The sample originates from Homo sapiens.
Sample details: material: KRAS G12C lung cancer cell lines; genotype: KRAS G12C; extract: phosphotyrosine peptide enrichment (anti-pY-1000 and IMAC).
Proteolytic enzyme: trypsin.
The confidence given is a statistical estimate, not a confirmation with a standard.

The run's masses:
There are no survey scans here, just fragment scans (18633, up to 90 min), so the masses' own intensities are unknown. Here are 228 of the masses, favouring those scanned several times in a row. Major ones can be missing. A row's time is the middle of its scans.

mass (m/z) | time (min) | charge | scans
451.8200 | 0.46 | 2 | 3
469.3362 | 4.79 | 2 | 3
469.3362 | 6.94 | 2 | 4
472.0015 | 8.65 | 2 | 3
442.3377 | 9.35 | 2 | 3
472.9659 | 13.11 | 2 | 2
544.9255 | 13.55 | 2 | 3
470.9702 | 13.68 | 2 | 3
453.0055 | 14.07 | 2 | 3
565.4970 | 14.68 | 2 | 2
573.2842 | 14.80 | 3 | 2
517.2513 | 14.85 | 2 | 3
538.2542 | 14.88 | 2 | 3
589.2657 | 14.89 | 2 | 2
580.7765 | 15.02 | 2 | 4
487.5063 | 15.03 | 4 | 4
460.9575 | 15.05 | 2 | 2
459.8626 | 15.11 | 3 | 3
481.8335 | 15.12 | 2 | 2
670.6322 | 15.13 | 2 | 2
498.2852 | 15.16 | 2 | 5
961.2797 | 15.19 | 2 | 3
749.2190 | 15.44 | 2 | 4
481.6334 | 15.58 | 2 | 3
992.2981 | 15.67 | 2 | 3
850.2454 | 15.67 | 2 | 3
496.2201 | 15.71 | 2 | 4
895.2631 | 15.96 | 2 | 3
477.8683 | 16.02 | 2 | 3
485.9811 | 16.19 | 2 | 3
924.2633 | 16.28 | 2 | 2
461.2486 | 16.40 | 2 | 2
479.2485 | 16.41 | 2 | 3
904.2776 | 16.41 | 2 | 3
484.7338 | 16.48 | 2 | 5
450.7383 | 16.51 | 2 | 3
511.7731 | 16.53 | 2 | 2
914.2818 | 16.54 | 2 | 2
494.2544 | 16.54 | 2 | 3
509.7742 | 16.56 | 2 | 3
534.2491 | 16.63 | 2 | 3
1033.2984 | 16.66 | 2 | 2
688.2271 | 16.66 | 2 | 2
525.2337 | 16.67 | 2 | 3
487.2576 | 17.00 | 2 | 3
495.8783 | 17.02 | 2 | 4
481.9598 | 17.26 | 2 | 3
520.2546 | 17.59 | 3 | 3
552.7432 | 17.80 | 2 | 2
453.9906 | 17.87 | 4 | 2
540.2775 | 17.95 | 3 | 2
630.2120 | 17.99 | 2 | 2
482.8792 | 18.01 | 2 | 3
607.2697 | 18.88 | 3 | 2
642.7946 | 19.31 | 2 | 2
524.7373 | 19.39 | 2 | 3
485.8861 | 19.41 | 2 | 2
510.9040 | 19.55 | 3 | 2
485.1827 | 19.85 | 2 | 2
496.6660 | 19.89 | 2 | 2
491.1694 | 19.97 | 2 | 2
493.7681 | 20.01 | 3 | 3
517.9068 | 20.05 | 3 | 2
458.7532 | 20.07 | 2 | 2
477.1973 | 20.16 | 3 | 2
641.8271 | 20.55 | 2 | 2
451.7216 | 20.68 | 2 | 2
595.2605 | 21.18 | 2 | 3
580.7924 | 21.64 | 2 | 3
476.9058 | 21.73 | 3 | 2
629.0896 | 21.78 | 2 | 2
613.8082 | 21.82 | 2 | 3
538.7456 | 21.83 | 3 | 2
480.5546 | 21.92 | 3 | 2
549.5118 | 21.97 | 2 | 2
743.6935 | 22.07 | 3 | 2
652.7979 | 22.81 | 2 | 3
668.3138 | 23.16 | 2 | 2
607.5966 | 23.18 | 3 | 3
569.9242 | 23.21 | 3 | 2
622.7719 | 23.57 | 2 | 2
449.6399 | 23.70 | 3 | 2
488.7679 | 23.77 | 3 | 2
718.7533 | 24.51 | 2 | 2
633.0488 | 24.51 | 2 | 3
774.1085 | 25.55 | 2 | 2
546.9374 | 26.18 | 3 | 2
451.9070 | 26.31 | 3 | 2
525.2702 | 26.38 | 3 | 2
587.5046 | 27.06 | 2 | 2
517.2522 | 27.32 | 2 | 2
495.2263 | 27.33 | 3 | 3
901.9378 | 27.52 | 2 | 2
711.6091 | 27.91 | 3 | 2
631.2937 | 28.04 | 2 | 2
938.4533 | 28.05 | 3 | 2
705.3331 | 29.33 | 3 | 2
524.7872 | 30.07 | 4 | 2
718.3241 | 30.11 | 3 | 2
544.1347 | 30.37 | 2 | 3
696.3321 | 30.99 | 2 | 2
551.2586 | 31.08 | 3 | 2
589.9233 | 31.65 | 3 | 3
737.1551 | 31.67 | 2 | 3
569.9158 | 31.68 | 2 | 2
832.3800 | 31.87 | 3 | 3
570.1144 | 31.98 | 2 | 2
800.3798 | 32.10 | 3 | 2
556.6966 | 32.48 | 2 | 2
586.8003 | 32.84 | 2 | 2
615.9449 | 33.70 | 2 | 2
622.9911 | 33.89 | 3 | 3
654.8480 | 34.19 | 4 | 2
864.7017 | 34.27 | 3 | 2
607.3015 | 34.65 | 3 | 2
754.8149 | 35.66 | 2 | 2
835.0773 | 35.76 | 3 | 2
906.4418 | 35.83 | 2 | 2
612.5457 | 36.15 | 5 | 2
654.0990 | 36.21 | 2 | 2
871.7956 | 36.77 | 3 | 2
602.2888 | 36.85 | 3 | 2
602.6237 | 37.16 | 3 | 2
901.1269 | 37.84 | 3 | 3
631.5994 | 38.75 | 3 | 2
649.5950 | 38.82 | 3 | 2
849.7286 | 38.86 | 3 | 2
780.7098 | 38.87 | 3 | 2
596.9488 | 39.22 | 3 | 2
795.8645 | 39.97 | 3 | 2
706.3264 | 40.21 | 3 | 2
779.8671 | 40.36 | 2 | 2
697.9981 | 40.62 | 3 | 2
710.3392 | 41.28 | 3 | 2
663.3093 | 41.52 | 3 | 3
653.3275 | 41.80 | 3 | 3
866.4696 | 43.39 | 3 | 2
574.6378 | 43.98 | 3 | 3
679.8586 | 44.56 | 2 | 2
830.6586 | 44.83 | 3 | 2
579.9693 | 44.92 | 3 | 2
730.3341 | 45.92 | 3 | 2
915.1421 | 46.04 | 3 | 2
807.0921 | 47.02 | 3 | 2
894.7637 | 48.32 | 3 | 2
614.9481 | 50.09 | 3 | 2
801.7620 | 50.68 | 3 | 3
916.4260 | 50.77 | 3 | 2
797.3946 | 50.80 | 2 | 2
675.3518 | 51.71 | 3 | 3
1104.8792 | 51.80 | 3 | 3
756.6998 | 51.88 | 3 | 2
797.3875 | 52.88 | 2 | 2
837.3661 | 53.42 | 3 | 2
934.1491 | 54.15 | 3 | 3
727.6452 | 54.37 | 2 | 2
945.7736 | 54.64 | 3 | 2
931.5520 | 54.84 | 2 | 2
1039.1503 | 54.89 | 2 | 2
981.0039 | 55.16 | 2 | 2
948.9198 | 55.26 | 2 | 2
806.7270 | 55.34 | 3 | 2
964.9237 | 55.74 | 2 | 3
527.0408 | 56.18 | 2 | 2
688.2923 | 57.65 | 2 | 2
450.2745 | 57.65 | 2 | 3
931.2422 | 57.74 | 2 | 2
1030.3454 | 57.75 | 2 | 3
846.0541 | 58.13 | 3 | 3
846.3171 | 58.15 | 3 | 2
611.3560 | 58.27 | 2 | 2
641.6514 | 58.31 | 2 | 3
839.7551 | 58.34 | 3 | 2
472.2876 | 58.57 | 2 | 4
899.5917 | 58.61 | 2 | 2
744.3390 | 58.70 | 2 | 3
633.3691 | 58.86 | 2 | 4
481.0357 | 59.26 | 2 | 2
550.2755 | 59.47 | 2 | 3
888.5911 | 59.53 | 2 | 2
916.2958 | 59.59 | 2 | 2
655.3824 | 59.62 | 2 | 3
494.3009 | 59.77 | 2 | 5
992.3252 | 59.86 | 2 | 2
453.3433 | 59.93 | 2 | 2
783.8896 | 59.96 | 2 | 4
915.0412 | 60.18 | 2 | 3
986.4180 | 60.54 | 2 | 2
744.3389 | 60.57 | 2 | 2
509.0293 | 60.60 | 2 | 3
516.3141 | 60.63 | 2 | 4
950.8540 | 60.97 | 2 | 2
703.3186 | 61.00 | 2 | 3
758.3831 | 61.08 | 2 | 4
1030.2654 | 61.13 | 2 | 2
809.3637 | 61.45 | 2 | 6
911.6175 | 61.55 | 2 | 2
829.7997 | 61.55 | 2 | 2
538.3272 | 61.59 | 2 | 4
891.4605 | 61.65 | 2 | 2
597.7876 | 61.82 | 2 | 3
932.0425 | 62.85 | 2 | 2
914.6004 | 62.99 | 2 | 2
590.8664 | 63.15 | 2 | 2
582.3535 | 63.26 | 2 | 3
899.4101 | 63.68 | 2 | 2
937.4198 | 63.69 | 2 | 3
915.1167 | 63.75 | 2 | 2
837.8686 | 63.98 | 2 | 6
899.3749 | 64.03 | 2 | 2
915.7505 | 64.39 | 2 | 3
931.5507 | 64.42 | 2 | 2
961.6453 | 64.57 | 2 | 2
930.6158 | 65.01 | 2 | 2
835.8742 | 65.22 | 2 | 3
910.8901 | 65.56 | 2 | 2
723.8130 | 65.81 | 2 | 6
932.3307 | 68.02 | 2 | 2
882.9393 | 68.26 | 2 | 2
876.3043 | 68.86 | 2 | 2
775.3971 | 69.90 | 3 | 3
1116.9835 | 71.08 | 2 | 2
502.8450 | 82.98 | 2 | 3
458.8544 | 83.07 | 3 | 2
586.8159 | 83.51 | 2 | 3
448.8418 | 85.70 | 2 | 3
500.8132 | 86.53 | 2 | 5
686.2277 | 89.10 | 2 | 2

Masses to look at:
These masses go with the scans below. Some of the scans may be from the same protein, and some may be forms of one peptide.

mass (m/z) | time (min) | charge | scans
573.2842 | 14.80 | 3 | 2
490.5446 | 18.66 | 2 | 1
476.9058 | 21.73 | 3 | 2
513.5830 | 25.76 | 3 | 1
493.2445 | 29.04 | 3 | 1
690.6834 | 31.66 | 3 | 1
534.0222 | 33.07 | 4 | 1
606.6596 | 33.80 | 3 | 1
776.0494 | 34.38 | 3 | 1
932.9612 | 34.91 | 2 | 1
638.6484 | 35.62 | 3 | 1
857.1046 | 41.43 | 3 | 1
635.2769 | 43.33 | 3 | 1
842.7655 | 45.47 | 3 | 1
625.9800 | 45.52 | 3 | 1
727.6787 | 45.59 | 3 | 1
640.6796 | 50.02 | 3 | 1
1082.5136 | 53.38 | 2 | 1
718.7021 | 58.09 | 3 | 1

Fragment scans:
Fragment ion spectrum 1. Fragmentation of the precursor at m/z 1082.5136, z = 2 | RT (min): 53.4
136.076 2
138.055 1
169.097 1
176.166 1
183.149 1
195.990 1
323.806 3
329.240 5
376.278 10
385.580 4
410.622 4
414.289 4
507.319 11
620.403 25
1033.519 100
Rank 1: [TMT6plex]-VENC[Carbamidomethyl]PDELY[Phospho]DIMK[TMT6plex]
Reliability: probable, 90%
Protein: Tyrosine-protein kinase Lyn (LYN, P07948)
Annotated peaks:
* 1033.519 = prec-H3PO4 2+
* 620.403 = y3
* 507.319 = y2
* 376.278 = y1
* 329.240 = b1
* 136.076 = imm(Y)

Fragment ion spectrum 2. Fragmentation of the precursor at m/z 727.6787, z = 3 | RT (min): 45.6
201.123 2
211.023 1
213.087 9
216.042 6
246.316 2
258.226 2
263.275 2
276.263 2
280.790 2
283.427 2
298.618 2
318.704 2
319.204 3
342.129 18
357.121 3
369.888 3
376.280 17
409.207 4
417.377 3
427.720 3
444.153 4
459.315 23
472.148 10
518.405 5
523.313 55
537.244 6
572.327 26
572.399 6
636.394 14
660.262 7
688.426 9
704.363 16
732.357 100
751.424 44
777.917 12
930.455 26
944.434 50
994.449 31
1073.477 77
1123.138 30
Rank 1: [TMT6plex]-VENC[Carbamidomethyl]PDELY[Phospho]DIM[Oxidation]K[TMT6plex] via the M+1 peak
Reliability: secure, 99%
Protein: Tyrosine-protein kinase Lyn (LYN, P07948)
Annotated peaks:
* 732.357 = b4
* 1073.477 = b7
* 523.313 = y2
* 944.434 = b6
* 751.424 = y4
* 994.449 = y5
* 572.327 = b3
* 930.455 = y5-CH4SO
* 459.315 = y2-CH4SO
* 342.129 = int PDE
* 376.280 = y1
* 704.363 = a4
* 636.394 = y3
* 472.148 = int LY[Phospho]D
* 213.087 = int PD
* 216.042 = imm(Y(ph))
* 572.399 = y3-CH4SO
* 319.204 = y3 2+ iso1
* 357.121 = int LY[Phospho]
* 318.704 = y3 2+

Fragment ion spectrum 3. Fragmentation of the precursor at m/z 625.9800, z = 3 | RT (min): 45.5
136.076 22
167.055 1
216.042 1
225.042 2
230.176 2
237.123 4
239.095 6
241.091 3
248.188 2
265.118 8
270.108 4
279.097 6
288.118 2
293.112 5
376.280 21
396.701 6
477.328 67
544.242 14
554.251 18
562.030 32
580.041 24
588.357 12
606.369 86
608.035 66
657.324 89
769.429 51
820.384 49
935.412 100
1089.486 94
Rank 1: [TMT6plex]-Y[Phospho]ALYDATYETK[TMT6plex]
Reliability: secure, 99%
Protein: Cofilin-1 (CFL1, P23528) (or a close relative)
Annotated peaks:
* 935.412 = b5
* 1089.486 = b7-H2O
* 657.324 = b3
* 606.369 = y3
* 477.328 = y2
* 769.429 = y4
* 820.384 = b4
* 136.076 = imm(Y)
* 376.280 = y1
* 544.242 = b2
* 588.357 = y3-H2O
* 265.118 = int TY
* 279.097 = int YD
* 293.112 = int YE
* 270.108 = int DAT-H2O
* 237.123 = int TY-CO
* 288.118 = int DAT
* 216.042 = imm(Y(ph))

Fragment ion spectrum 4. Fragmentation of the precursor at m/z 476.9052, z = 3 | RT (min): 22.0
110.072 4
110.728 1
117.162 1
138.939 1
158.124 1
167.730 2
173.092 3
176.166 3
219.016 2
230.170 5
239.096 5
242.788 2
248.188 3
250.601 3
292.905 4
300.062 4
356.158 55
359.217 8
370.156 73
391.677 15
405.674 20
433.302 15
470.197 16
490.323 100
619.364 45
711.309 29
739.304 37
Rank 1: [TMT6plex]-EY[Phospho]HAEGGK[TMT6plex]
Reliability: probable, 95%
Protein: Epidermal growth factor receptor (EGFR, P00533)
Annotated peaks:
* 490.323 = y3
* 370.156 = b3 2+
* 619.364 = y4
* 739.304 = b3
* 711.309 = a3
* 405.674 = b4 2+
* 470.197 = b5 2+
* 433.302 = y2
* 359.217 = b1
* 230.170 = cleaved tag
* 110.072 = imm(H)

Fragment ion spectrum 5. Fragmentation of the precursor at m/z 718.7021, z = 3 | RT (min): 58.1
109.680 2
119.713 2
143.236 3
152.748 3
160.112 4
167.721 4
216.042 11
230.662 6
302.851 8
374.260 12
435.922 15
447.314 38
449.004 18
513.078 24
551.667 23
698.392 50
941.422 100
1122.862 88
Rank 1: [TMT6plex]-EEPIY[Phospho]IITEYM[Oxidation]AK[TMT6plex]
Reliability: probable, 90%
Protein: Tyrosine-protein kinase Lyn (LYN, P07948)
Annotated peaks:
* 941.422 = b5
* 698.392 = b4
* 447.314 = y2
* 216.042 = imm(Y(ph))

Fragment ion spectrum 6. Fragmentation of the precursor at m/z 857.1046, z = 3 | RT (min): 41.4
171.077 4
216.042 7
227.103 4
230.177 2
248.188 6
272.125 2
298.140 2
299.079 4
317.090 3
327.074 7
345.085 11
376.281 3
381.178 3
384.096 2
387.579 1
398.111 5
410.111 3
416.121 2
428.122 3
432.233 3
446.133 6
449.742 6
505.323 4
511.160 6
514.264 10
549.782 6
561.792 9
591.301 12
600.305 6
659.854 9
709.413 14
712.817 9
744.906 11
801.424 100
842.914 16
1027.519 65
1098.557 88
Rank 1: unassigned

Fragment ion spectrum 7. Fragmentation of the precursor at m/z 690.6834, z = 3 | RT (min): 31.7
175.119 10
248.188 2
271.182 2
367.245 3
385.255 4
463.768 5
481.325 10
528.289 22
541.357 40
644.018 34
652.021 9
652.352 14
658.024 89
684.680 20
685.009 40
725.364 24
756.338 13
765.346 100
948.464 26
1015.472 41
Rank 1: [TMT6plex]-ISY[Phospho]VQDENRDPIRR
Reliability: probable, 90%
Protein: Inner centromere protein (INCENP, Q9NQS7)
Annotated peaks:
* 765.346 = b10 2+
* 658.024 = prec-H3PO4 3+
* 1015.472 = b6
* 685.009 = prec-NH3 3+
* 541.357 = y4
* 948.464 = b13 2+
* 528.289 = y8 2+
* 684.680 = prec-H2O 3+
* 756.338 = b10-H2O 2+
* 175.119 = y1
* 463.768 = y7 2+
* 367.245 = int PIR
* 271.182 = y4 2+

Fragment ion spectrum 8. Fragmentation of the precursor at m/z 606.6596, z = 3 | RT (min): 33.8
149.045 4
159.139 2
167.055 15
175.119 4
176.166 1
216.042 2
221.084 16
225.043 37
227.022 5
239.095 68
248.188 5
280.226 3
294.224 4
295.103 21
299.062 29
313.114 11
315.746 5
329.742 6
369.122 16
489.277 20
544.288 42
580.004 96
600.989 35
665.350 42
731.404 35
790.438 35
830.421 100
Rank 1: [TMT6plex]-K[TMT6plex]AAY[Phospho]DIEVNTR
Reliability: uncertain, 60%
Protein: Flotillin-1 (FLOT1, O75955), if the peptide is right
Annotated peaks:
* 544.288 = b5 2+
* 665.350 = b7 2+
* 731.404 = y6
* 600.989 = prec-NH3 3+
* 489.277 = y4
* 329.742 = b2 2+
* 175.119 = y1
* 294.224 = b1 2+
* 216.042 = imm(Y(ph))

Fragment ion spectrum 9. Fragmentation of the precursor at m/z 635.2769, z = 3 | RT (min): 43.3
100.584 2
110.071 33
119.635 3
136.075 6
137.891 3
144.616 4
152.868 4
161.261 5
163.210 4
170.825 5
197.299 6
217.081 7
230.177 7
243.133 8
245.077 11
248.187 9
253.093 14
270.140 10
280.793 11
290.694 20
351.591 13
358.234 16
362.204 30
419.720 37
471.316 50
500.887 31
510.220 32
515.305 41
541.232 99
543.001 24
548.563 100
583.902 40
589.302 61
Rank 1: [TMT6plex]-QLHDDY[Phospho]FYHDEL
Reliability: favoured, 65%
Alternatives: [TMT6plex]-QLHDDYFY[Phospho]HDEL (outside chance, 20%)
Protein: Reticulocalbin-2 (RCN2, Q14257)
Annotated peaks for the leading candidate:
* 541.232 = b6 2+
* 471.316 = b2
* 419.720 = b5 2+
* 110.071 = imm(H)
* 362.204 = b4 2+
* 358.234 = b1
* 243.133 = y2-H2O
* 136.075 = imm(Y)

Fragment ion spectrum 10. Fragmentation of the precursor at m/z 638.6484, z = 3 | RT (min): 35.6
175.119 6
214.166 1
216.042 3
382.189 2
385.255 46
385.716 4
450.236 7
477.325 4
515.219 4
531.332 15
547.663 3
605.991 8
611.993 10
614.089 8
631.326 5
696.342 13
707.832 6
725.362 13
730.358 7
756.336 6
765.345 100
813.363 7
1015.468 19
Compared with scan 7, the neutral mass is about 156.11 Da lighter. Shared peaks include that scan's b6, b10 2+ and y1. Shifted by that mass, divided by the ion's charge: that scan's y4 to 385.255 (y3 here), y7 2+ to 385.716 (y6 2+ here), y8 2+ to 450.236 (y7 2+ here).
Rank 1: [TMT6plex]-ISY[Phospho]VQDENRDPIR
Reliability: probable, 90%
Protein: Inner centromere protein (INCENP, Q9NQS7)
Annotated peaks:
* 765.345 = b10 2+
* 385.255 = y3
* 1015.468 = b6
* 605.991 = prec-H3PO4 3+
* 450.236 = y7 2+
* 756.336 = b10-H2O 2+
* 175.119 = y1
* 707.832 = b9 2+
* 385.716 = y6 2+
* 515.219 = int DENR
* 216.042 = imm(Y(ph))

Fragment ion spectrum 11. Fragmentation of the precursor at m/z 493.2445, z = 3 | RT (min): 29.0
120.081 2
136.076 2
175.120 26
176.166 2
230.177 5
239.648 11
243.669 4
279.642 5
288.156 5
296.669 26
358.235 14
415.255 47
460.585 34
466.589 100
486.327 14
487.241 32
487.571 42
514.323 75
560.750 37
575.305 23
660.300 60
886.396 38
Rank 1: [TMT6plex]-QGVY[Phospho]ENFRR
Reliability: secure, 99%
Protein: Rho guanine nucleotide exchange factor TIAM1 (TIAM1, Q13009)
Annotated peaks:
* 514.323 = b3
* 415.255 = b2
* 487.571 = prec-NH3 3+
* 886.396 = b5
* 560.750 = y8 2+
* 460.585 = prec-H3PO4 3+
* 487.241 = prec-H2O 3+
* 296.669 = y4 2+
* 175.120 = y1
* 575.305 = y4-NH3
* 486.327 = a3
* 358.235 = b1
* 239.648 = y3 2+
* 288.156 = y4-NH3 2+
* 120.081 = imm(F)
* 136.076 = imm(Y)

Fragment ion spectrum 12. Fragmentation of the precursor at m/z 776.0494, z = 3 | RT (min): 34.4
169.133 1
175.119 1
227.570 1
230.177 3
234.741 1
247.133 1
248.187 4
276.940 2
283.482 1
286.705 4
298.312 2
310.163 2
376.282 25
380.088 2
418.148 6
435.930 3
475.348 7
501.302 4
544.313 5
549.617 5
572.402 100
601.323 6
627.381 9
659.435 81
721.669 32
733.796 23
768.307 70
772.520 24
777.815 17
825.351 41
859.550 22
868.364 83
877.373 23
Rank 1: [TMT6plex]-RDY[Phospho]TGC[Carbamidomethyl]STSESLSPVK[TMT6plex] via the M+1 peak
Reliability: favoured, 75%
Alternatives: [TMT6plex]-RDYTGC[Carbamidomethyl]ST[Phospho]SESLSPVK[TMT6plex] via the M+1 peak (outside chance, 5%)
Protein: Myelin protein zero-like protein 1 (MPZL1, O95297), if the peptide is right
Annotated peaks for the leading candidate:
* 572.402 = y3
* 868.364 = b13-H2O 2+
* 659.435 = y4
* 768.307 = b11-H2O 2+
* 825.351 = b12-NH3 2+
* 376.282 = y1
* 772.520 = y5
* 733.796 = b10 2+
* 877.373 = b13 2+
* 859.550 = y6
* 475.348 = y2
* 501.302 = b2
* 286.705 = y3 2+

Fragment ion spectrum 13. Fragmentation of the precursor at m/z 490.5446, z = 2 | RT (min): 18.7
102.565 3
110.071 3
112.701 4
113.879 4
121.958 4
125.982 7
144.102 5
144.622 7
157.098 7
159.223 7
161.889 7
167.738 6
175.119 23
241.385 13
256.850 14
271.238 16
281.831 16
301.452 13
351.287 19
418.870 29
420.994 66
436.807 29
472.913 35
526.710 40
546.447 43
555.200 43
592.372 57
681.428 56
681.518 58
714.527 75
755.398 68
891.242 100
Rank 1: no peptide assigned

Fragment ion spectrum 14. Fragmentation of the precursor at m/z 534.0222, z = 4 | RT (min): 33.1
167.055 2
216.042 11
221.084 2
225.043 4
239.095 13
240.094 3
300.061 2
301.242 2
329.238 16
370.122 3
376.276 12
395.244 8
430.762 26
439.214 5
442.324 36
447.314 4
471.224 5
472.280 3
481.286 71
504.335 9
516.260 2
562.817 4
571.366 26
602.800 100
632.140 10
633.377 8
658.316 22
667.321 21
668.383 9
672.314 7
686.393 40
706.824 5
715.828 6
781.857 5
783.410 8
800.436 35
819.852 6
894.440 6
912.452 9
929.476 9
Rank 1: [TMT6plex]-VIEDNEY[Phospho]TAREGAK[TMT6plex]
Reliability: probable, 90%
Alternatives: [TMT6plex]-VIEDNEYT[Phospho]AREGAK[TMT6plex] (outside chance, 5%)
Protein: Tyrosine-protein kinase Lyn (LYN, P07948) (or a close relative)
Annotated peaks for the leading candidate:
* 602.800 = y8 2+
* 481.286 = y7 2+
* 686.393 = b4
* 442.324 = b2
* 800.436 = b5
* 571.366 = b3
* 430.762 = y6 2+
* 658.316 = y9-H2O 2+
* 667.321 = y9 2+
* 329.238 = b1
* 376.276 = y1
* 216.042 = imm(Y(ph))
* 504.335 = y3
* 929.476 = b6
* 668.383 = b4-H2O
* 912.452 = b6-NH3
* 783.410 = b5-NH3
* 395.244 = y5 2+
* 633.377 = y4
* 715.828 = y10-NH3 2+
* 781.857 = y11 2+
* 447.314 = y2
* 472.280 = y7-H2O 2+
* 301.242 = a1

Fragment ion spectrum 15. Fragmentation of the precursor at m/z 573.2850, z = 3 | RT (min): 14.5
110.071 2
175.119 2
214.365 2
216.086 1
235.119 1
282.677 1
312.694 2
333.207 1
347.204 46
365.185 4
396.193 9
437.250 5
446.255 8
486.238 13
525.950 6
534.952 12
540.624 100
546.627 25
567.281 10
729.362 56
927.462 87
Rank 1: [TMT6plex]-TRHS[Phospho]PTPQQSNR
Reliability: probable, 85%
Alternatives: [TMT6plex]-T[Phospho]RHSPTPQQSNR (outside chance, 5%)
Protein: Serine/arginine repetitive matrix protein 1 (SRRM1, Q8IYB3)
Annotated peaks for the leading candidate:
* 540.624 = prec-H3PO4 3+
* 927.462 = y8
* 729.362 = y6
* 347.204 = b4-H3PO4 2+
* 486.238 = y4-H2O
* 567.281 = prec-H2O 3+
* 396.193 = b4 2+
* 446.255 = b6-H3PO4 2+
* 365.185 = y6 2+
* 312.694 = b3 2+
* 175.119 = y1
* 110.071 = imm(H)

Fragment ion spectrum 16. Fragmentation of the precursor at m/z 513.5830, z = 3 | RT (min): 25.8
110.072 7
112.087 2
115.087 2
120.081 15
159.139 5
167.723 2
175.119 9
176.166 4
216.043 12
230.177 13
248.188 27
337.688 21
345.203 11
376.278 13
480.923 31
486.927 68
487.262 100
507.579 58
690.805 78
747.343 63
Rank 1: no confident match

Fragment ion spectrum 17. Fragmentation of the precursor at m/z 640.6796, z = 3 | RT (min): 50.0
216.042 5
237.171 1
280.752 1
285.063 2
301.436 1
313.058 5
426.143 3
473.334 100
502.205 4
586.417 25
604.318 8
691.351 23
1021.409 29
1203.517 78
Rank 1: [TMT6plex]-ASSESSY[Phospho]LSILPK[TMT6plex]
Reliability: probable, 85%
Protein: Pleckstrin homology-like domain family B member 2 (PHLDB2, Q86SQ0)
Annotated peaks:
* 473.334 = y2
* 1203.517 = b9-H2O
* 1021.409 = b7
* 586.417 = y3
* 691.351 = b5
* 604.318 = b4
* 216.042 = imm(Y(ph))
* 237.171 = y2 2+

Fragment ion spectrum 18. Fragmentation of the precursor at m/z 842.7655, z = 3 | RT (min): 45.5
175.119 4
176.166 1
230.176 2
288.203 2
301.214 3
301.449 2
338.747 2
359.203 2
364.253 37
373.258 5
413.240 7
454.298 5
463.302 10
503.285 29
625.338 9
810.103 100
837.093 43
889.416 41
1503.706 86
Rank 1: [TMT6plex]-AK[TMT6plex]S[Phospho]PTPESSTIASY[Phospho]VTLR
Reliability: favoured, 80%
Alternatives: [TMT6plex]-AK[TMT6plex]SPT[Phospho]PESSTIASY[Phospho]VTLR (outside chance, 10%)
Protein: Pleckstrin homology domain-containing family A member 5 (PLEKHA5, Q9HAU0)
Annotated peaks for the leading candidate:
* 810.103 = prec-H3PO4 3+
* 1503.706 = y13
* 837.093 = prec-NH3 3+
* 889.416 = y7
* 364.253 = b3-H3PO4 2+
* 503.285 = b5-H2O 2+
* 463.302 = b5-H3PO4 2+
* 625.338 = b7 2+
* 413.240 = b3 2+
* 175.119 = y1
* 288.203 = y2

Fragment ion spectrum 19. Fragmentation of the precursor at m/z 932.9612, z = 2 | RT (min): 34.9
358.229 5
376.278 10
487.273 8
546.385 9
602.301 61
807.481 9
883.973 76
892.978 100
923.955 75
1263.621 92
Rank 1: [TMT6plex]-QEDGGVY[Phospho]SSSGLK[TMT6plex]
Reliability: secure, 99%
Protein: Tyrosine-protein kinase Fer (FER, P16591)
Annotated peaks:
* 1263.621 = y10
* 883.973 = prec-H3PO4 2+
* 923.955 = prec-H2O 2+
* 602.301 = b3
* 376.278 = y1
* 546.385 = y3
* 807.481 = y6
* 487.273 = b2
* 358.229 = b1

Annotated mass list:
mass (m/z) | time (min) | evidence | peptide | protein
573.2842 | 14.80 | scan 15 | [TMT6plex]-TRHS[Phospho]PTPQQSNR (site uncertain) | SRRM1
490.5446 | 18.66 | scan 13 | no label | -
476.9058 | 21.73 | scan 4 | [TMT6plex]-EY[Phospho]HAEGGK[TMT6plex] | EGFR
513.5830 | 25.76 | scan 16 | no label | -
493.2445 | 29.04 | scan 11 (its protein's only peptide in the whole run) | [TMT6plex]-QGVY[Phospho]ENFRR | TIAM1 (rests on one peptide)
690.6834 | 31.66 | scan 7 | [TMT6plex]-ISY[Phospho]VQDENRDPIRR | INCENP
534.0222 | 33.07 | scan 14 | [TMT6plex]-VIEDNEY[Phospho]TAREGAK[TMT6plex] (site uncertain) | LYN (or a close relative)
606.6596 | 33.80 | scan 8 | [TMT6plex]-K[TMT6plex]AAY[Phospho]DIEVNTR (uncertain) | FLOT1, if the peptide is right
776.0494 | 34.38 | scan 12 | [TMT6plex]-RDY[Phospho]TGC[Carbamidomethyl]STSESLSPVK[TMT6plex] via the M+1 peak (uncertain) | MPZL1, if the peptide is right
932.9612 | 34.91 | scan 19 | [TMT6plex]-QEDGGVY[Phospho]SSSGLK[TMT6plex] | FER
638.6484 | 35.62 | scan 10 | [TMT6plex]-ISY[Phospho]VQDENRDPIR | INCENP
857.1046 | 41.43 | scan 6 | no label | -
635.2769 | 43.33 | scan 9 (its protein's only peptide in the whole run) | [TMT6plex]-QLHDDY[Phospho]FYHDEL (site uncertain) | RCN2 (rests on one peptide)
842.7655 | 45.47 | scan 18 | [TMT6plex]-AK[TMT6plex]S[Phospho]PTPESSTIASY[Phospho]VTLR (site uncertain) | PLEKHA5
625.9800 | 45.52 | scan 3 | [TMT6plex]-Y[Phospho]ALYDATYETK[TMT6plex] | CFL1 (or a close relative)
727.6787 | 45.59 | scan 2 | [TMT6plex]-VENC[Carbamidomethyl]PDELY[Phospho]DIM[Oxidation]K[TMT6plex] via the M+1 peak | LYN
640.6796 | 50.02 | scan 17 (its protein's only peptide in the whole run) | [TMT6plex]-ASSESSY[Phospho]LSILPK[TMT6plex] | PHLDB2 (rests on one peptide)
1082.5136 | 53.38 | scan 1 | [TMT6plex]-VENC[Carbamidomethyl]PDELY[Phospho]DIMK[TMT6plex] | LYN
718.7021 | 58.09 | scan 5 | [TMT6plex]-EEPIY[Phospho]IITEYM[Oxidation]AK[TMT6plex] | LYN

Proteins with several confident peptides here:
- Scans 1, 2, 5 and 14: 3 peptides of Tyrosine-protein kinase Lyn (LYN, P07948). These scans cover residues 312-324, 391-404 and 465-477 of its 512 residues. 1 of the peptides could also come from a close relative.
- Scans 7 and 10: 2 peptides of Inner centromere protein (INCENP, Q9NQS7). These scans cover residues 71-84 of its 918 residues.